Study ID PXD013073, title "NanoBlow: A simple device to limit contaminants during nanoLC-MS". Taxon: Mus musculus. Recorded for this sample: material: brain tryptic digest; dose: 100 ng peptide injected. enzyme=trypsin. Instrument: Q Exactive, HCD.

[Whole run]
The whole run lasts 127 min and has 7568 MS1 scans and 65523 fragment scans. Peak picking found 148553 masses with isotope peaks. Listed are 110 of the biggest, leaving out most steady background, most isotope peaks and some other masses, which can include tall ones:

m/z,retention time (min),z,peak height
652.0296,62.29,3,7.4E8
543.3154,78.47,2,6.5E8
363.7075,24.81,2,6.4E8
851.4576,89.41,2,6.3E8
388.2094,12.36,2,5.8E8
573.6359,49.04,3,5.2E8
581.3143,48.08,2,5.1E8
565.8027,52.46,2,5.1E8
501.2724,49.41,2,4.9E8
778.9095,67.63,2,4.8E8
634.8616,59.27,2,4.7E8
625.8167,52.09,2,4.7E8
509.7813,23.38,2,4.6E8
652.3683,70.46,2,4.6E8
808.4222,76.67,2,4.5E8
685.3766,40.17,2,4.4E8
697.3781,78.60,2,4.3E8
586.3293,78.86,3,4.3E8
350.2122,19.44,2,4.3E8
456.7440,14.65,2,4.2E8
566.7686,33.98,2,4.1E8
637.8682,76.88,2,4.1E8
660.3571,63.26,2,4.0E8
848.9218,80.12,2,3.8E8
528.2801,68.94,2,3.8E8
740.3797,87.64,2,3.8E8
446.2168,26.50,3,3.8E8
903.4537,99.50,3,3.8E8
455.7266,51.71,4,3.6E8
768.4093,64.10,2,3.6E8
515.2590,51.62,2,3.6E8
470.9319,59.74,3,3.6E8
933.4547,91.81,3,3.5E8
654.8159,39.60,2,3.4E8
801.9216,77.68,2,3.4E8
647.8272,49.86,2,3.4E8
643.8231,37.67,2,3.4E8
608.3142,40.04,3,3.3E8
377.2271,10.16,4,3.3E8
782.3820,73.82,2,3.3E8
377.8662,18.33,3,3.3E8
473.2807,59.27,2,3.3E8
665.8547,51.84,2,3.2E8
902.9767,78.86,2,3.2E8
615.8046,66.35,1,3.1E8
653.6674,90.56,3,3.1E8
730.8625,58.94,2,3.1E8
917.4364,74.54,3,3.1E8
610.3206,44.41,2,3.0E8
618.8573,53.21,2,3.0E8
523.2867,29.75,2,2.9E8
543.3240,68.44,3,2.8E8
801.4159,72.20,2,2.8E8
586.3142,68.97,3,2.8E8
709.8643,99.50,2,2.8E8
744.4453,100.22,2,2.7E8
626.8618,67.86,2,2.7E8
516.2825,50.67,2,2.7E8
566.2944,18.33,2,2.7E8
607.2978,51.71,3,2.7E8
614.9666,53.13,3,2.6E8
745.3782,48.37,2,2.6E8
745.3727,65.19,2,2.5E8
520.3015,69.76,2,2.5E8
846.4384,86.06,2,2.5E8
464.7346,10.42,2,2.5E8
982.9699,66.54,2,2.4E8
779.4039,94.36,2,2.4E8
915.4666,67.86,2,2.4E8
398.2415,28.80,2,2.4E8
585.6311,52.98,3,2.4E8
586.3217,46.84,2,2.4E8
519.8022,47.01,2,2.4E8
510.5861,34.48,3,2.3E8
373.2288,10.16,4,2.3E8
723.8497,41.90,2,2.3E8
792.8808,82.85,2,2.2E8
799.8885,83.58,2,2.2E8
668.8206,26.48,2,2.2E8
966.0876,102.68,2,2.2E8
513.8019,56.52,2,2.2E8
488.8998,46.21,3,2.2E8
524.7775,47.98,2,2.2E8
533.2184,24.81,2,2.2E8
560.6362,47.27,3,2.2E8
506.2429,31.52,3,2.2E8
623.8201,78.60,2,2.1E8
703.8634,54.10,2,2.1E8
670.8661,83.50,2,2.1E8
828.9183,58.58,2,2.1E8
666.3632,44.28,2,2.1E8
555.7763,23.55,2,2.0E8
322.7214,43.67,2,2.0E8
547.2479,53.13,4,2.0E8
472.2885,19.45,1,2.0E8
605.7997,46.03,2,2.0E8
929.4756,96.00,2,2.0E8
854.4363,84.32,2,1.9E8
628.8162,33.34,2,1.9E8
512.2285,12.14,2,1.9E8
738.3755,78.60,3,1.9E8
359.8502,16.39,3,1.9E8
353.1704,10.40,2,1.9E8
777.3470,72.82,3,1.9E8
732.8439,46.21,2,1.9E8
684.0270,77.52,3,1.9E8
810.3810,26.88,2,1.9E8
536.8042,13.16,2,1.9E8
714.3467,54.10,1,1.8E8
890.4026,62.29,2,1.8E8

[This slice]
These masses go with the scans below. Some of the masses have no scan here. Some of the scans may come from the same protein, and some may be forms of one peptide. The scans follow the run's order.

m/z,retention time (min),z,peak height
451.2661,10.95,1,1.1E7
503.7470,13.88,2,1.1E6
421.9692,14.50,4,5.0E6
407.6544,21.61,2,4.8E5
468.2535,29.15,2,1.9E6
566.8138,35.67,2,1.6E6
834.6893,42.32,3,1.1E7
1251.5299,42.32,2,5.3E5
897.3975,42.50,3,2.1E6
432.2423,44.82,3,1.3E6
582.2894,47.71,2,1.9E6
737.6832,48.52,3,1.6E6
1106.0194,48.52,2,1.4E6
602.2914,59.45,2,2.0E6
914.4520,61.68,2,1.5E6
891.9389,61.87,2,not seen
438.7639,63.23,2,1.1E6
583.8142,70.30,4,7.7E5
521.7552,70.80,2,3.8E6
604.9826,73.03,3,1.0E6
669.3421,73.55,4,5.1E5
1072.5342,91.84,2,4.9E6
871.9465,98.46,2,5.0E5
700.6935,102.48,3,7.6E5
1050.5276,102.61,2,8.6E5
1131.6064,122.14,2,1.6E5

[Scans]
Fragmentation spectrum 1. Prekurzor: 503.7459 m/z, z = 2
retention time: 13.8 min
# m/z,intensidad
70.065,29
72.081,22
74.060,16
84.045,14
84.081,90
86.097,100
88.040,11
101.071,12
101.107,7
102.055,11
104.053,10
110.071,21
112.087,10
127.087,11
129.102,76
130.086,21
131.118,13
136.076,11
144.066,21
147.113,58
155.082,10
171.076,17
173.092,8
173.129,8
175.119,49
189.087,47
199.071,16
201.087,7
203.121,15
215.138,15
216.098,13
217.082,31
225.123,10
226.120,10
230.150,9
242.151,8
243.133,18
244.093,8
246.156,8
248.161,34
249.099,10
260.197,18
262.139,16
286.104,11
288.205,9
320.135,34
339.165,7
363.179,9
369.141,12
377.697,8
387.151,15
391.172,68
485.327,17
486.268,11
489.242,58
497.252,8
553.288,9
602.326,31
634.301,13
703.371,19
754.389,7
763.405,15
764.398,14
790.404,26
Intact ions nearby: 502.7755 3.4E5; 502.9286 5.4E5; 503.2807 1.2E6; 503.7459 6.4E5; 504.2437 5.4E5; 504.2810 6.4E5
First choice: DTSTIGQER (99%)
Fragment matches: 74.060 [imm T]; 84.045 [imm E-H2O]; 86.097 [imm L/I]; 88.040 [a1]; 101.071 [imm Q]; 102.055 [imm E]; 112.087 [imm R-NH3]; 175.119 [y1]; 189.087 [a2]; 199.071 [b2-H2O]; 217.082 [b2]; 286.104 [b3-H2O]; 387.151 [b4-H2O]; 489.242 [y4]; 602.326 [y5]; 703.371 [y6]; 790.404 [y7]

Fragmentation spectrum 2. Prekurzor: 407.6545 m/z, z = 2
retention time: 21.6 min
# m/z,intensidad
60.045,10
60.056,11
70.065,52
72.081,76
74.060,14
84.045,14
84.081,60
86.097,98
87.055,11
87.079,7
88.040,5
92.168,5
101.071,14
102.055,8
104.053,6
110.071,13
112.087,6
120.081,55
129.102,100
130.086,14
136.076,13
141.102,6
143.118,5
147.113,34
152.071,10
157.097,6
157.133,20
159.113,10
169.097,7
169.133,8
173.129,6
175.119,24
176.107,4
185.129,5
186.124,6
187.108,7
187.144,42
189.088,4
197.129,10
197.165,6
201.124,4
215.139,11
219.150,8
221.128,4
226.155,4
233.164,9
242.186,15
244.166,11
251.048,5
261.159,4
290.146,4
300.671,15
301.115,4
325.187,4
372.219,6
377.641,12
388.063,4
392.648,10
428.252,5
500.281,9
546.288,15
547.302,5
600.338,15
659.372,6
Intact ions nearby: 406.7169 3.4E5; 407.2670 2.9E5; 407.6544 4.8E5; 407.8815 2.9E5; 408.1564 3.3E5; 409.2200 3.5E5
First choice: none found

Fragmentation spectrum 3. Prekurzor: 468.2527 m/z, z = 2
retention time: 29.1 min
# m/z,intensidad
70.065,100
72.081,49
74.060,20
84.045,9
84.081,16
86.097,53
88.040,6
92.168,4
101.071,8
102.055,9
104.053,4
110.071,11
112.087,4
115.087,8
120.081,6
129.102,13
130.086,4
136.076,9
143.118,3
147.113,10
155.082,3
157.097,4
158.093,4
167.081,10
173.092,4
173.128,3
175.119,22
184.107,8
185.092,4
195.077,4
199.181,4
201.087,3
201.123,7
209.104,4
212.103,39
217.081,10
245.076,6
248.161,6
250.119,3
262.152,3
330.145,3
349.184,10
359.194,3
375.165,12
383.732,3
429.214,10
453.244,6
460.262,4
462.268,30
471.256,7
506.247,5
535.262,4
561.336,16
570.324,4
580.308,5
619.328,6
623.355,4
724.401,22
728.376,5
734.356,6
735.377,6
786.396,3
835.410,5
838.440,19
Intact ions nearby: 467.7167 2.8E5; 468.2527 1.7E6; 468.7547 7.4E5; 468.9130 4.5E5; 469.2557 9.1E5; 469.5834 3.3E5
First choice: not identified

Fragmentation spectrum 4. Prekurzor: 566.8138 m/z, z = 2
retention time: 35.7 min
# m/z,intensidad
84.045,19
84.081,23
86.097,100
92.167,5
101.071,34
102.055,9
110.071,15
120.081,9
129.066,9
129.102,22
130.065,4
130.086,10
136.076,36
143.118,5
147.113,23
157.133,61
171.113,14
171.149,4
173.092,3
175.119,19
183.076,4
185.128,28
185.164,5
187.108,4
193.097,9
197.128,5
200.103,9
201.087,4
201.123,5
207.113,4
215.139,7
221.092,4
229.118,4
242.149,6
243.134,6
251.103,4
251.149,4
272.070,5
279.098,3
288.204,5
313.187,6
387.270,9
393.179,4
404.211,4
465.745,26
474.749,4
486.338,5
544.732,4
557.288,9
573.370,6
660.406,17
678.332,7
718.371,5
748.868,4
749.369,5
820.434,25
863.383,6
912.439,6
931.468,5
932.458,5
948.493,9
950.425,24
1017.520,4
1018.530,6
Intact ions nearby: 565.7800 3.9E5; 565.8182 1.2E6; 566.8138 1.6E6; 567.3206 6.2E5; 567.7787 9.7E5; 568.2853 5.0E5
First choice: LAQC(+57.02)SSVVIR (99%)
Fragment matches: 84.045 [imm Q-NH3]; 86.097 [imm L/I]; 101.071 [imm Q]; 157.133 [a2]; 175.119 [y1]; 185.128 [b2]; 187.108 [internal-SV]; 200.103 [internal-AQ]; 288.204 [y2]; 313.187 [b3]; 387.270 [y3]; 465.745 [y8-H2O²⁺]; 474.749 [y8²⁺]; 486.338 [y4]; 573.370 [y5]; 660.406 [y6]; 820.434 [y7]; 931.468 [y8-NH3]; 948.493 [y8]

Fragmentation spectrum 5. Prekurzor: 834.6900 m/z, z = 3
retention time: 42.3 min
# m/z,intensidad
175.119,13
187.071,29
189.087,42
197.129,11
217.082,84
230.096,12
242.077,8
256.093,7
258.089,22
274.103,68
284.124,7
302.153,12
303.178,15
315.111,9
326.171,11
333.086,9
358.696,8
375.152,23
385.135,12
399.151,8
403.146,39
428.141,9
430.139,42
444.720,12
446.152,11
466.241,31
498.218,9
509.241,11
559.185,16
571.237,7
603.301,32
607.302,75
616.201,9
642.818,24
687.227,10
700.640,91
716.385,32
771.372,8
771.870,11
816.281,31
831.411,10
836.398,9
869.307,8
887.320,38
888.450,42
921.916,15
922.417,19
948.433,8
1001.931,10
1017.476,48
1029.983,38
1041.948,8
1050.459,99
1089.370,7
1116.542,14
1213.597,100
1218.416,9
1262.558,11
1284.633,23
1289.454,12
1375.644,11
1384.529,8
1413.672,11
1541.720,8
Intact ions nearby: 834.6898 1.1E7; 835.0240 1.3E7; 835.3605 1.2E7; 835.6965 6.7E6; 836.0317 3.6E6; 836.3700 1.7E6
First choice: SEGEPC(+57.02)GDEGAEAPVEGDIHYQR (99%)
Fragment matches: 175.119 [y1]; 187.071 [internal-EG]; 189.087 [a2]; 197.129 [internal-PV]; 217.082 [b2]; 230.096 [internal-PC(+57.02)-CO]; 256.093 [b3-H2O]; 258.089 [internal-PC(+57.02)]; 274.103 [b3]; 284.124 [internal-GEP]; 302.153 [y4²⁺]; 303.178 [y2]; 315.111 [internal-PC(+57.02)G]; 326.171 [internal-PVE]; 333.086 [internal-C(+57.02)GD]; 358.696 [y5²⁺]; 375.152 [a4]; 385.135 [b4-H2O]; 403.146 [b4]; 430.139 [internal-PC(+57.02)GD]; 444.720 [y7²⁺]; 466.241 [y3]; 498.218 [internal-PVEGD]; 509.241 [y8²⁺]; 559.185 [internal-PC(+57.02)GDE]; 603.301 [y4]; 607.302 [y10²⁺]; 616.201 [internal-PC(+57.02)GDEG]; 642.818 [y11²⁺]; 716.385 [y5]; 771.372 [y14²⁺]; 771.870 [y14²⁺ iso1]; 831.411 [y6]; 921.916 [y17²⁺]; 922.417 [y17²⁺ iso1]; 1001.931 [y18²⁺]; 1017.476 [y8]; 1041.948 [y19-NH3²⁺]; 1050.459 [y19²⁺]; 1089.370 [b11]; 1116.542 [y9]; 1213.597 [y10]; 1218.416 [b12]; 1284.633 [y11]; 1289.454 [b13]; 1413.672 [y12]

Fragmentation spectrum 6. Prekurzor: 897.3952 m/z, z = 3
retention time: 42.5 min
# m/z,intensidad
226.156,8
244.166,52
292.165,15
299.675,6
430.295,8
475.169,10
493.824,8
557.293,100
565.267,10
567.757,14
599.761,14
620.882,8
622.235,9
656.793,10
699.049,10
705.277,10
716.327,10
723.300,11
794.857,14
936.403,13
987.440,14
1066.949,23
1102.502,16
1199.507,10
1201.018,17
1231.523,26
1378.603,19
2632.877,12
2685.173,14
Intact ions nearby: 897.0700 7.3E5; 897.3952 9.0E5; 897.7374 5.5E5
First choice: YKDSAQKDDM(+15.99)IFEDC(+57.02)GNVPSEPK at M+1 (85%); YKDSAQ(+0.98)KDDM(+15.99)IFEDC(+57.02)GNVPSEPK (5%)
The 1 Da shift has two readings: isotope or deamidation.
Fragment matches, assuming the first: 226.156 [y2-H2O]; 244.166 [y2]; 292.165 [b2]; 557.293 [y5]; 565.267 [b5]; 599.761 [b10²⁺]; 987.440 [y9]; 1066.949 [b18²⁺]; 1102.502 [y10]; 1199.507 [y21²⁺]; 1231.523 [y11]; 1378.603 [y12]

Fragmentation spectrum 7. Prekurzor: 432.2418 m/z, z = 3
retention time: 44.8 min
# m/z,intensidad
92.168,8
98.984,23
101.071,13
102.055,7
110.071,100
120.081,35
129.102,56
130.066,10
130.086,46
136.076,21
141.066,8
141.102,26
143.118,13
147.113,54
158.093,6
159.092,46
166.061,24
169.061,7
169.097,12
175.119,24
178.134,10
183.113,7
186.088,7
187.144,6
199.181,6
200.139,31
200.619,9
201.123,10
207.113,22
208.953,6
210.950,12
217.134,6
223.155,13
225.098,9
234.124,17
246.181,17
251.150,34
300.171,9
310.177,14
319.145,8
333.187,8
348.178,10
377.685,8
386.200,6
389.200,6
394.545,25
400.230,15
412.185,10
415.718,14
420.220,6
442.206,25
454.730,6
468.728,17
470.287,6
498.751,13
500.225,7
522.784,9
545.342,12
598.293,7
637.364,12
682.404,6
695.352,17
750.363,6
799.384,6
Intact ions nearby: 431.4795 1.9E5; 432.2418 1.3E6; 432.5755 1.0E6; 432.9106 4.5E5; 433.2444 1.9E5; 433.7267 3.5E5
First choice: LHSFQHWLVK (99%)
Fragment matches: 101.071 [imm Q]; 110.071 [imm H]; 120.081 [imm F]; 129.102 [y1-H2O]; 130.086 [y1-NH3]; 147.113 [y1]; 159.092 [imm W]; 223.155 [a2]; 225.098 [internal-HS]; 234.124 [b4-H2O²⁺]; 246.181 [y2]; 251.150 [b2]; 300.171 [internal-WL]; 394.545 [y9³⁺]; 468.728 [b7²⁺]; 500.225 [internal-HSFQ]; 522.784 [y8²⁺]; 545.342 [y4]; 682.404 [y5]; 750.363 [b6]

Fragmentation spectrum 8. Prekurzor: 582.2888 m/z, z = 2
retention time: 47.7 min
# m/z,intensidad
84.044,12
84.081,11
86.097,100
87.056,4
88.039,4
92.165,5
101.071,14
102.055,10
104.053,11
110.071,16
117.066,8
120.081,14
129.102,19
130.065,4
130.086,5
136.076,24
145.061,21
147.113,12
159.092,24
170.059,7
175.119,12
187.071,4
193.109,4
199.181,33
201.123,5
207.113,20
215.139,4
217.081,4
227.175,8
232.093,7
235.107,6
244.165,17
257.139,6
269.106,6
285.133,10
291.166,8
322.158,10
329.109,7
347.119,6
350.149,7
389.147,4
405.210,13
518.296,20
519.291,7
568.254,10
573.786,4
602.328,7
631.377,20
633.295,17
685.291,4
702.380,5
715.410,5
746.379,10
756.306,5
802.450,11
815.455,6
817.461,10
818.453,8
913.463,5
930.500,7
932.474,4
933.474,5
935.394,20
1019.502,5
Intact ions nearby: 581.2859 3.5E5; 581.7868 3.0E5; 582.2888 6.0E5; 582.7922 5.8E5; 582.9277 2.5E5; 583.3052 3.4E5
First choice: SGSDWILNGSK (99%)
Fragment matches: 84.081 [imm K-NH3]; 86.097 [imm L/I]; 87.056 [imm N]; 88.039 [imm D]; 117.066 [a2]; 129.102 [y1-H2O]; 130.086 [y1-NH3]; 145.061 [b2]; 147.113 [y1]; 159.092 [imm W]; 232.093 [b3]; 291.166 [y3]; 329.109 [b4-H2O]; 347.119 [b4]; 389.147 [internal-SDW]; 405.210 [y4]; 518.296 [y5]; 631.377 [y6]; 817.461 [y7]
Probable second peptide in the scan: AYQSLGGPFPK (2+, m/z 582.81): 235.107 [b2]; 244.165 [y2]; 602.328 [y6]; 715.410 [y7]; 802.450 [y8]; 930.500 [y9]

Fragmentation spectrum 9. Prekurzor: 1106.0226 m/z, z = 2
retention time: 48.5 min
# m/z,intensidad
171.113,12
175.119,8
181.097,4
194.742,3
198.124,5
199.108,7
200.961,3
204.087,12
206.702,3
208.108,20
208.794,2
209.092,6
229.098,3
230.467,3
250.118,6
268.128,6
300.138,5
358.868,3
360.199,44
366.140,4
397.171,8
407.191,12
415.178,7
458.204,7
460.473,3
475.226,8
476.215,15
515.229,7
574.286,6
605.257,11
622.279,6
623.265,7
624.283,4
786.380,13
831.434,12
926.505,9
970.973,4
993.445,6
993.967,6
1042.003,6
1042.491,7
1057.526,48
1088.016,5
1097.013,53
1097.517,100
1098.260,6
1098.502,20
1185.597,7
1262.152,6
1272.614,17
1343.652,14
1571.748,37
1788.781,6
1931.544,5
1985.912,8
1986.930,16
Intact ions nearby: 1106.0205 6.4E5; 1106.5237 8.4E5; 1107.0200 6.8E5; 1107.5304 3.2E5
First choice: QPPTSEPMASQPEGSLVDGQR (99%)
Fragment matches: 171.113 [internal-PT-CO]; 175.119 [y1]; 181.097 [internal-PT-H2O]; 198.124 [a2]; 199.108 [internal-PT]; 208.108 [b2-H2O]; 209.092 [b2-NH3]; 229.098 [internal-PM]; 300.138 [internal-PMA]; 360.199 [y3]; 407.191 [b4-NH3]; 458.204 [y4-NH3]; 475.226 [y4]; 515.229 [internal-PMASQ]; 574.286 [y5]; 622.279 [b6-H2O]; 623.265 [b6-NH3]; 786.380 [y15²⁺]; 831.434 [y8]; 1042.003 [y20²⁺]; 1057.526 [y10]; 1097.013 [precursor-H2O²⁺]; 1097.517 [precursor-NH3²⁺]; 1185.597 [y11]; 1272.614 [y12]; 1343.652 [y13]; 1571.748 [y15]; 1985.912 [y19]; 1986.930 [y19 iso1]

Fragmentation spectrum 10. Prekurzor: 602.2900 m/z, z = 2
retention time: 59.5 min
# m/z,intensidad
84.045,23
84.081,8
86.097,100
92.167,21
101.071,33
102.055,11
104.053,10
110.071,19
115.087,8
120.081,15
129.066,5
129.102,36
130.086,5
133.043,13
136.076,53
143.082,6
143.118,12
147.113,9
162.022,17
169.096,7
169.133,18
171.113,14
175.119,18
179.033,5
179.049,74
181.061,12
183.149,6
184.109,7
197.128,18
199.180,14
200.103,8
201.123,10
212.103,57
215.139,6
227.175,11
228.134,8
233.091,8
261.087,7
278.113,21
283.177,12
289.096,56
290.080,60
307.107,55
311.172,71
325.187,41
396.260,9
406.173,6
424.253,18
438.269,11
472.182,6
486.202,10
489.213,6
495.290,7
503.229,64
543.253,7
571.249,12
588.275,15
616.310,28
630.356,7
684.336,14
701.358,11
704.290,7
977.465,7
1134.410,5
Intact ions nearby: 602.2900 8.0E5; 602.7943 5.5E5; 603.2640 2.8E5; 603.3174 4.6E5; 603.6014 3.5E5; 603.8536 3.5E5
First choice: YNPNVLPVQC(+57.02) (99%)
Fragment matches: 84.045 [imm Q-NH3]; 86.097 [imm L/I]; 101.071 [imm Q]; 133.043 [imm C(cam)]; 136.076 [imm Y]; 169.133 [internal-PV-CO]; 179.049 [y1]; 184.109 [internal-NP-CO]; 197.128 [internal-PV]; 212.103 [internal-NP]; 228.134 [internal-VQ]; 261.087 [b2-NH3]; 278.113 [b2]; 289.096 [y2-H2O]; 290.080 [y2-NH3]; 307.107 [y2]; 311.172 [internal-PNV]; 325.187 [internal-PVQ]; 406.173 [y3]; 424.253 [internal-PNVL]; 438.269 [internal-LPVQ]; 472.182 [b4-NH3]; 486.202 [y4-NH3]; 489.213 [b4]; 503.229 [y4]; 571.249 [b5-NH3]; 588.275 [b5]; 616.310 [y5]; 684.336 [b6-NH3]; 701.358 [b6]

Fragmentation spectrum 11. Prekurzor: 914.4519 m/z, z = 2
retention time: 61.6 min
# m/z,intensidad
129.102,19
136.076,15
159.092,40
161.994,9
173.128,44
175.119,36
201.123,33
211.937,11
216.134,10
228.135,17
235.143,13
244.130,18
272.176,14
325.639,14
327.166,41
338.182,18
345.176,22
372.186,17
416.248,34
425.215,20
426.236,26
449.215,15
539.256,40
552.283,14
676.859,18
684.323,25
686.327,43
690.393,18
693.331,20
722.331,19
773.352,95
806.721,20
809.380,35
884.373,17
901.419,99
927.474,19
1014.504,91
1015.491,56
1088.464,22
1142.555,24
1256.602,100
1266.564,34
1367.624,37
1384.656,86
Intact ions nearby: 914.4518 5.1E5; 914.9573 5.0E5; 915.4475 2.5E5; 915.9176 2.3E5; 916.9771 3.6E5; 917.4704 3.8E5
First choice: SLSGVQNQLQSFNSYR (99%)
Fragment matches: 136.076 [imm Y]; 173.128 [a2]; 175.119 [y1]; 201.123 [b2]; 228.135 [internal-VQ]; 244.130 [internal-SGV]; 327.166 [b4-H2O]; 338.182 [y2]; 345.176 [b4]; 372.186 [internal-SGVQ]; 425.215 [y3]; 426.236 [b5-H2O]; 539.256 [y4]; 684.323 [y11-NH3²⁺]; 686.327 [y5]; 773.352 [y6]; 901.419 [y7]; 1014.504 [y8]; 1142.555 [y9]; 1256.602 [y10]; 1367.624 [y11-NH3]; 1384.656 [y11]

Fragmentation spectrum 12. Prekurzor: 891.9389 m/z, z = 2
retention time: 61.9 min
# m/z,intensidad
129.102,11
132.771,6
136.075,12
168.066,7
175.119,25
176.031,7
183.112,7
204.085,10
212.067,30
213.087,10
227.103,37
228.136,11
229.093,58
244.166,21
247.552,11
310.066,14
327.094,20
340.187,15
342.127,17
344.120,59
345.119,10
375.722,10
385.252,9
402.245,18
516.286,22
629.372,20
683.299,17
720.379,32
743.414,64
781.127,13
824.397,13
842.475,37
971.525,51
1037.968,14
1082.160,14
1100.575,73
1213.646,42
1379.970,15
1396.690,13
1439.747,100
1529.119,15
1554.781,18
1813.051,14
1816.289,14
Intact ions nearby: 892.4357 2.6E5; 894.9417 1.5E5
First choice: NNDPELEEVNLNNIR (99%)
Fragment matches: 175.119 [y1]; 212.067 [b2-NH3]; 213.087 [internal-DP]; 227.103 [internal-PE]; 228.136 [internal-NL]; 229.093 [b2]; 327.094 [b3-NH3]; 340.187 [internal-PEL]; 342.127 [internal-DPE]; 344.120 [b3]; 402.245 [y3]; 516.286 [y4]; 629.372 [y5]; 683.299 [b6]; 720.379 [y12²⁺]; 743.414 [y6]; 842.475 [y7]; 971.525 [y8]; 1100.575 [y9]; 1213.646 [y10]; 1439.747 [y12]; 1554.781 [y13]

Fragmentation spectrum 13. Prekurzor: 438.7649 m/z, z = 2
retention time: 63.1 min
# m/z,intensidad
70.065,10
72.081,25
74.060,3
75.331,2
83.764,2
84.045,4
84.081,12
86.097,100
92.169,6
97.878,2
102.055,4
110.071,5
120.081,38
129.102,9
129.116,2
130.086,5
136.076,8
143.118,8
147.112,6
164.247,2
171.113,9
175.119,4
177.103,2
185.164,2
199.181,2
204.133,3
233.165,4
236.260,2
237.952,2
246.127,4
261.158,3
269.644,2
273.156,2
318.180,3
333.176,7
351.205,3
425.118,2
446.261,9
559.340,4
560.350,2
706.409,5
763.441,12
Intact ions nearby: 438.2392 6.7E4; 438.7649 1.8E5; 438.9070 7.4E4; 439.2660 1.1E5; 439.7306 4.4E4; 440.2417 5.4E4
First choice: GLFIIDAK (45%); LGFLLGEK (35%)
More than one sequence is compatible with the scan.
Fragment matches, assuming the first: 84.081 [imm K-NH3]; 86.097 [imm L/I]; 120.081 [imm F]; 129.102 [y1-H2O]; 130.086 [y1-NH3]; 143.118 [a2]; 147.112 [y1]; 171.113 [b2]; 233.165 [internal-LF-CO]; 261.158 [internal-LF]; 318.180 [b3]; 333.176 [y3]; 446.261 [y4]; 559.340 [y5]; 706.409 [y6]

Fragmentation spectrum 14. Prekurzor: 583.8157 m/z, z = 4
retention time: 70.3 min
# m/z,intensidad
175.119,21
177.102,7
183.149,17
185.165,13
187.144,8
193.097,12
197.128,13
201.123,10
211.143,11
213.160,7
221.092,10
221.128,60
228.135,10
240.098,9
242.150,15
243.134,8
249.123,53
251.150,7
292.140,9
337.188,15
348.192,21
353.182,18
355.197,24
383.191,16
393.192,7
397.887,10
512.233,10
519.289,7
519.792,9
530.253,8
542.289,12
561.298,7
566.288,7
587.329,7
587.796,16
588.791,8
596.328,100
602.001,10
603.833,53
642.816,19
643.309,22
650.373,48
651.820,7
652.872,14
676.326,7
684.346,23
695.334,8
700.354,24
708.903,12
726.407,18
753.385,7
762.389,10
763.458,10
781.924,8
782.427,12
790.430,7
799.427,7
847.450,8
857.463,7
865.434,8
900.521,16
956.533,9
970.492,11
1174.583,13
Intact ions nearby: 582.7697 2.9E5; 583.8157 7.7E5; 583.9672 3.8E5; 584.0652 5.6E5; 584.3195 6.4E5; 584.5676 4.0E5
First choice: (-17.03)-QGTLEQLQFIPGHHLPQHLR (99%)
Fragment matches: 175.119 [y1]; 292.140 [internal-PGH]; 355.197 [a4]; 383.191 [b4]; 397.887 [y10³⁺]; 512.233 [b5]; 519.289 [y8²⁺]; 519.792 [y8²⁺ iso1]; 596.328 [y10²⁺]; 650.373 [y5]; 652.872 [y11²⁺]; 726.407 [y12²⁺]; 753.385 [b7]; 763.458 [y6]; 781.924 [y13-NH3²⁺]; 782.427 [y13-NH3²⁺ iso1]; 790.430 [y13²⁺]; 900.521 [y7]

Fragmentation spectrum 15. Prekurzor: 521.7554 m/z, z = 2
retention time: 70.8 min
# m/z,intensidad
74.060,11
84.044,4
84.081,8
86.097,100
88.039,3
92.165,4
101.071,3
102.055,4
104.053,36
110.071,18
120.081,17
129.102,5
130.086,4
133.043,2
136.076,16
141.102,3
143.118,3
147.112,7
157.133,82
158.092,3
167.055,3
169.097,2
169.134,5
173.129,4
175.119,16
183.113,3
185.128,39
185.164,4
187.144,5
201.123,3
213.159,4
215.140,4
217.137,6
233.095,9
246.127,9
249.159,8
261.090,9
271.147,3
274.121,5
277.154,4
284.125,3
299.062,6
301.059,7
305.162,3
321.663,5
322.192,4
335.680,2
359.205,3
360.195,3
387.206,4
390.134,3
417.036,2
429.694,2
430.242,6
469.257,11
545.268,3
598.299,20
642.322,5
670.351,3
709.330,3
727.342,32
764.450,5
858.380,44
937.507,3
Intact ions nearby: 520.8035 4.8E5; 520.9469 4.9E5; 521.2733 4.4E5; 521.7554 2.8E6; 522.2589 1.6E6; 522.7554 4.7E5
First choice: ALMEEFFR (99%)
Fragment matches: 84.044 [imm E-H2O]; 86.097 [imm L/I]; 102.055 [imm E]; 104.053 [imm M]; 120.081 [imm F]; 157.133 [a2]; 158.092 [y1-NH3]; 175.119 [y1]; 185.128 [b2]; 233.095 [internal-ME-CO]; 261.090 [internal-ME]; 305.162 [y2-NH3]; 390.134 [internal-MEE]; 429.694 [y6²⁺]; 469.257 [y3]; 598.299 [y4]; 709.330 [y5-H2O]; 727.342 [y5]; 858.380 [y6]

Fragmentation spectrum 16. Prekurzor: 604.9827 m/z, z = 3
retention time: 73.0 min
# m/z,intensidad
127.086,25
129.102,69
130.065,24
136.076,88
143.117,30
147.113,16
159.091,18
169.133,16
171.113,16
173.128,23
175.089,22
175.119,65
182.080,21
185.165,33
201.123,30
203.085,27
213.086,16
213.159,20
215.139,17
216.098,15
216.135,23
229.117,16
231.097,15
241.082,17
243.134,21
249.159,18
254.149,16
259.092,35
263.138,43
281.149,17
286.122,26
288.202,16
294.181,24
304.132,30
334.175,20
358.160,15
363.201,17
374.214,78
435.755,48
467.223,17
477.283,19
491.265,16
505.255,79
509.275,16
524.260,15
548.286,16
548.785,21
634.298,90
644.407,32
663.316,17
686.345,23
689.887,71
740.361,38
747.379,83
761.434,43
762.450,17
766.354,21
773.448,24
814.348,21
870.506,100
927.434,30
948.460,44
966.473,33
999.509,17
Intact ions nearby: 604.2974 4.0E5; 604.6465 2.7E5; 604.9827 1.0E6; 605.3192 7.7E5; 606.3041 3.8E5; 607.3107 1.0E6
First choice: AMTMPPVSQPEGSIVLR (99%)
Fragment matches: 175.089 [a2]; 175.119 [y1]; 203.085 [b2]; 286.122 [b3-H2O]; 288.202 [y2]; 294.181 [internal-PPV]; 304.132 [b3]; 435.755 [y8²⁺]; 509.275 [internal-PPVSQ]; 644.407 [y6]; 689.887 [y13²⁺]; 773.448 [y7]; 870.506 [y8]

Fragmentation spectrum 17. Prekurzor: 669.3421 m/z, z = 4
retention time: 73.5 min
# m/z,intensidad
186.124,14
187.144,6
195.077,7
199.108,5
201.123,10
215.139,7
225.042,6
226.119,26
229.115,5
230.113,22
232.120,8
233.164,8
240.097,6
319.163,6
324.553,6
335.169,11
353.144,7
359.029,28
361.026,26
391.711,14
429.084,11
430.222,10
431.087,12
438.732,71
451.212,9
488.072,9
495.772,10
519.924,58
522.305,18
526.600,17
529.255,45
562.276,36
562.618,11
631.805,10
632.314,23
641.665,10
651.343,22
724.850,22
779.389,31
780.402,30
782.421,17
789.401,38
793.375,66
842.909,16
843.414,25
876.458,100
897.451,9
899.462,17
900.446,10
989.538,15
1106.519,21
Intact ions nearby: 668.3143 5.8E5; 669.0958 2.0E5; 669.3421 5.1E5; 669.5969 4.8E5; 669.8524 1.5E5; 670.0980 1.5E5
First choice: TRPAQDLVDHEWHVLPQESIFR at M+1 (90%)
Fragment matches: 201.123 [internal-SI]; 226.119 [internal-PQ]; 335.169 [b6²⁺]; 391.711 [b7²⁺]; 430.222 [y7-NH3²⁺]; 438.732 [y7²⁺]; 522.305 [y4]; 529.255 [b13³⁺]; 562.276 [b14³⁺]; 631.805 [b11²⁺]; 632.314 [b16³⁺]; 651.343 [y5]; 724.850 [b12²⁺]; 782.421 [b7]; 793.375 [b13²⁺]; 842.909 [b14²⁺]; 843.414 [b14²⁺ iso1]; 876.458 [y7]; 899.462 [b15²⁺]; 989.538 [y8]

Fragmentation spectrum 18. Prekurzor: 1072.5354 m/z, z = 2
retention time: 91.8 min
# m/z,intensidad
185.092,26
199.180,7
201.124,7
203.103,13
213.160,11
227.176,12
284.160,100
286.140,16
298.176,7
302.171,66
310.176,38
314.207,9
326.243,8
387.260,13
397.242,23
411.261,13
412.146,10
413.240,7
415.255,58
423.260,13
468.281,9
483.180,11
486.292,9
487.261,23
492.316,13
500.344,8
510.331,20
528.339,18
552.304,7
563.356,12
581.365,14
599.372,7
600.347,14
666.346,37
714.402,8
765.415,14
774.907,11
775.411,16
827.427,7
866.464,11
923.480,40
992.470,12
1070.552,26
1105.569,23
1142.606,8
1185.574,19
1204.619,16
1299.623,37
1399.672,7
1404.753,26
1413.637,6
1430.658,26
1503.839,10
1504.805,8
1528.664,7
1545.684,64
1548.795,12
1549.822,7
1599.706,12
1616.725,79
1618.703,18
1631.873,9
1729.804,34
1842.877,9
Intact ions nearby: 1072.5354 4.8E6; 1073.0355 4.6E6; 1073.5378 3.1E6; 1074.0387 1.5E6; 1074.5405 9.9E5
First choice: TTVLLADMNDFGTVNEIYK (99%)
Fragment matches: 185.092 [b2-H2O]; 199.180 [internal-LL-CO]; 201.124 [internal-TV]; 203.103 [b2]; 213.160 [internal-VL]; 227.176 [internal-LL]; 284.160 [b3-H2O]; 302.171 [b3]; 310.176 [y2]; 314.207 [internal-TVL]; 326.243 [internal-VLL]; 387.260 [a4]; 397.242 [b4-H2O]; 413.240 [internal-LLAD]; 415.255 [b4]; 423.260 [y3]; 500.344 [a5]; 510.331 [b5-H2O]; 528.339 [b5]; 552.304 [y4]; 581.365 [b6-H2O]; 599.372 [b6]; 666.346 [y5]; 714.402 [b7]; 765.415 [y6]; 827.427 [b8-H2O]; 866.464 [y7]; 923.480 [y8]; 1070.552 [y9]; 1185.574 [y10]; 1299.623 [y11]; 1413.637 [y12-NH3]; 1430.658 [y12]; 1528.664 [y13-NH3]; 1545.684 [y13]; 1599.706 [y14-NH3]; 1616.725 [y14]; 1729.804 [y15]; 1842.877 [y16]

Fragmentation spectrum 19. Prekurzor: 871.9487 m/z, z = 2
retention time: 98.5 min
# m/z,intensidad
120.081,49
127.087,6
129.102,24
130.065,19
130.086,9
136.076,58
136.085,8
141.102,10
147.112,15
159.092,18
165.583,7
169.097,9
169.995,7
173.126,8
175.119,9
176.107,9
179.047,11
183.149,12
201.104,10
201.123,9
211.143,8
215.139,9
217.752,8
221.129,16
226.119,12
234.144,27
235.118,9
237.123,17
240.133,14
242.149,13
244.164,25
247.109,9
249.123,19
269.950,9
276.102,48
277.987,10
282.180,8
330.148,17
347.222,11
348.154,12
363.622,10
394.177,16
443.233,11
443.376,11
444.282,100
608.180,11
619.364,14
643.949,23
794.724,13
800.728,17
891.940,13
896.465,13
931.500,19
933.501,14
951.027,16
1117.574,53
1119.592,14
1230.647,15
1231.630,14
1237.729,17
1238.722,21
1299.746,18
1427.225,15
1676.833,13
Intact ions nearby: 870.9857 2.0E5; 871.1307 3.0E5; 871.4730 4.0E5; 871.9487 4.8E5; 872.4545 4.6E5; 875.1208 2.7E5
First choice: FTYTLGEGMWLPLSK (99%)
Fragment matches: 120.081 [imm F]; 129.102 [y1-H2O]; 130.086 [y1-NH3]; 136.076 [imm Y]; 147.112 [y1]; 159.092 [imm W]; 221.129 [a2]; 234.144 [y2]; 249.123 [b2]; 347.222 [y3]; 394.177 [b3-H2O]; 444.282 [y4]; 931.500 [y8]; 1117.574 [y10]; 1230.647 [y11]

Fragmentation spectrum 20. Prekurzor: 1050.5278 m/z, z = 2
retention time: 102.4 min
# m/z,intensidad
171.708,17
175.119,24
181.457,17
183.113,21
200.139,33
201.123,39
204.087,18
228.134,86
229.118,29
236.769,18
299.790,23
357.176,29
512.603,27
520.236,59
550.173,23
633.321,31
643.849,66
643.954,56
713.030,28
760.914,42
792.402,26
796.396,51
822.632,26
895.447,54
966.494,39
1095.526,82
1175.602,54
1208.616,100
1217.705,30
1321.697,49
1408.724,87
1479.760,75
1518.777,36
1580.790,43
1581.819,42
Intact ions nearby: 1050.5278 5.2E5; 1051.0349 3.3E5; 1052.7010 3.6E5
First choice: NLEYTASLLEAVYIDETR (99%)
Fragment matches: 175.119 [y1]; 183.113 [internal-SL-H2O]; 200.139 [a2]; 201.123 [internal-SL]; 228.134 [b2]; 229.118 [internal-ID]; 357.176 [b3]; 520.236 [b4]; 633.321 [y5]; 796.396 [y6]; 895.447 [y7]; 966.494 [y8]; 1095.526 [y9]; 1208.616 [y10]; 1321.697 [y11]; 1408.724 [y12]; 1479.760 [y13]; 1580.790 [b14]

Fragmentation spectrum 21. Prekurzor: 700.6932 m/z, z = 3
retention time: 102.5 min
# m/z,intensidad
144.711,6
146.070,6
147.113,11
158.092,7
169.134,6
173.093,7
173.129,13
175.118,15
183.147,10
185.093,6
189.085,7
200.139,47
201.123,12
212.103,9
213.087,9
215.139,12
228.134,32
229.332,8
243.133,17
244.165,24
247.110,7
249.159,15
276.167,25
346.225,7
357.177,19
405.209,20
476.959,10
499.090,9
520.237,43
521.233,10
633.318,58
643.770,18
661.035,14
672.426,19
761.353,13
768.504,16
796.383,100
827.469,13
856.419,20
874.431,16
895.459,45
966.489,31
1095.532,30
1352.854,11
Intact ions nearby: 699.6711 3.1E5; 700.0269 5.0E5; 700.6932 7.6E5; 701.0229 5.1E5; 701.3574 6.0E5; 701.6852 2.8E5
Same neutral mass as scan 20, at another charge and at about the same time. Shared peaks include scan 20's b3, b4, y1, y5, y6, y7, y8 and y9.
First choice: NLEYTASLLEAVYIDETR (99%)
Fragment matches: 158.092 [y1-NH3]; 173.093 [internal-TA]; 173.129 [internal-SL-CO]; 175.118 [y1]; 200.139 [a2]; 201.123 [internal-SL]; 215.139 [internal-LE-CO]; 228.134 [b2]; 243.133 [internal-LE]; 276.167 [y2]; 357.177 [b3]; 405.209 [y3]; 520.237 [b4]; 633.318 [y5]; 761.353 [b7-H2O]; 796.383 [y6]; 874.431 [b8-H2O]; 895.459 [y7]; 966.489 [y8]; 1095.532 [y9]

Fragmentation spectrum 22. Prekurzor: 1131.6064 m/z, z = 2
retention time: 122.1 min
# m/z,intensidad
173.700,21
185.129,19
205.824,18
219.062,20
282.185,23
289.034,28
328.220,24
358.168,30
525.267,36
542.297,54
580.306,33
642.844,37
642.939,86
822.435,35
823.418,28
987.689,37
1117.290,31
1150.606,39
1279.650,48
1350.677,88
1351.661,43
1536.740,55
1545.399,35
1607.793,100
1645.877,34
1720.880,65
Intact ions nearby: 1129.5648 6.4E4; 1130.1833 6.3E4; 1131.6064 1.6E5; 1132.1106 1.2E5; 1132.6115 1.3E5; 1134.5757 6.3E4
First choice: ALSGNVIAWAESQIEIFGGATK (90%)
Fragment matches: 185.129 [b2]; 358.168 [internal-SGNV]; 525.267 [b6-NH3]; 542.297 [b6]; 580.306 [y6]; 822.435 [y8]; 1150.606 [y11]; 1279.650 [y12]; 1350.677 [y13]; 1536.740 [y14]; 1607.793 [y15]; 1720.880 [y16]

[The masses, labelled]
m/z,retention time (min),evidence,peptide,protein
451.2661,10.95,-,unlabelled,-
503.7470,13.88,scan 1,DTSTIGQER,Sptbn2
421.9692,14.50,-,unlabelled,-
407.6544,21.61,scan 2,unlabelled,-
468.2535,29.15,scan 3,unlabelled,-
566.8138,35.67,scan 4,LAQC(+57.02)SSVVIR,Dgkb
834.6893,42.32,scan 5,SEGEPC(+57.02)GDEGAEAPVEGDIHYQR,Slc32a1
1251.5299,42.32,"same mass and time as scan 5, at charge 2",SEGEPC(+57.02)GDEGAEAPVEGDIHYQR,Slc32a1
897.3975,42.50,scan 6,YKDSAQKDDM(+15.99)IFEDC(+57.02)GNVPSEPK at M+1,Atp1b1
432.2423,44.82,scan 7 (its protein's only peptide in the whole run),LHSFQHWLVK,Mtatp6 (rests on one peptide)
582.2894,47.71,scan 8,SGSDWILNGSK,Acadl
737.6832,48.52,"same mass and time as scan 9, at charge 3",QPPTSEPMASQPEGSLVDGQR,Sptbn2
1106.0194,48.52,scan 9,QPPTSEPMASQPEGSLVDGQR,Sptbn2
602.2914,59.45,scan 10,YNPNVLPVQC(+57.02),Atp1b1
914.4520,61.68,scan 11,SLSGVQNQLQSFNSYR,Sptbn2
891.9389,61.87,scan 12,NNDPELEEVNLNNIR,Tmod1
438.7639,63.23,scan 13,GLFIIDAK (only a guess),"Prdx2, if the peptide is right"
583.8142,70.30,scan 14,(-17.03)-QGTLEQLQFIPGHHLPQHLR,Shisa7
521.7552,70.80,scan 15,ALMEEFFR,Pde1b
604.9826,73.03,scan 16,AMTMPPVSQPEGSIVLR,Sptbn2
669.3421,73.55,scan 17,TRPAQDLVDHEWHVLPQESIFR at M+1,Ache
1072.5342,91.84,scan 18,TTVLLADMNDFGTVNEIYK,Rida
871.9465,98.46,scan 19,FTYTLGEGMWLPLSK,Astn1
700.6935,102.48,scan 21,NLEYTASLLEAVYIDETR,Pde1b
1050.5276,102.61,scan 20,NLEYTASLLEAVYIDETR,Pde1b
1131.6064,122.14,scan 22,ALSGNVIAWAESQIEIFGGATK,Nptx1

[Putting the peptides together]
- Scans 1, 9, 11 and 16: 4 peptides of Spectrin beta chain (Sptbn2, Q68FG2). These scans cover residues 336-351, 1742-1750, 2097-2117 and 2352-2368 of its 2388 residues.
- Scans 6 and 10: 2 peptides of Sodium/potassium-transporting ATPase subunit beta-1 (Atp1b1, P14094). These scans cover residues 112-134 and 205-214 of its 304 residues.
- Scans 15, 20 and 21: 2 peptides of Dual specificity calcium/calmodulin-dependent 3',5'-cyclic nucleotide phosphodiesterase 1B (Pde1b, Q01065). These scans cover residues 58-75 and 386-393 of its 535 residues.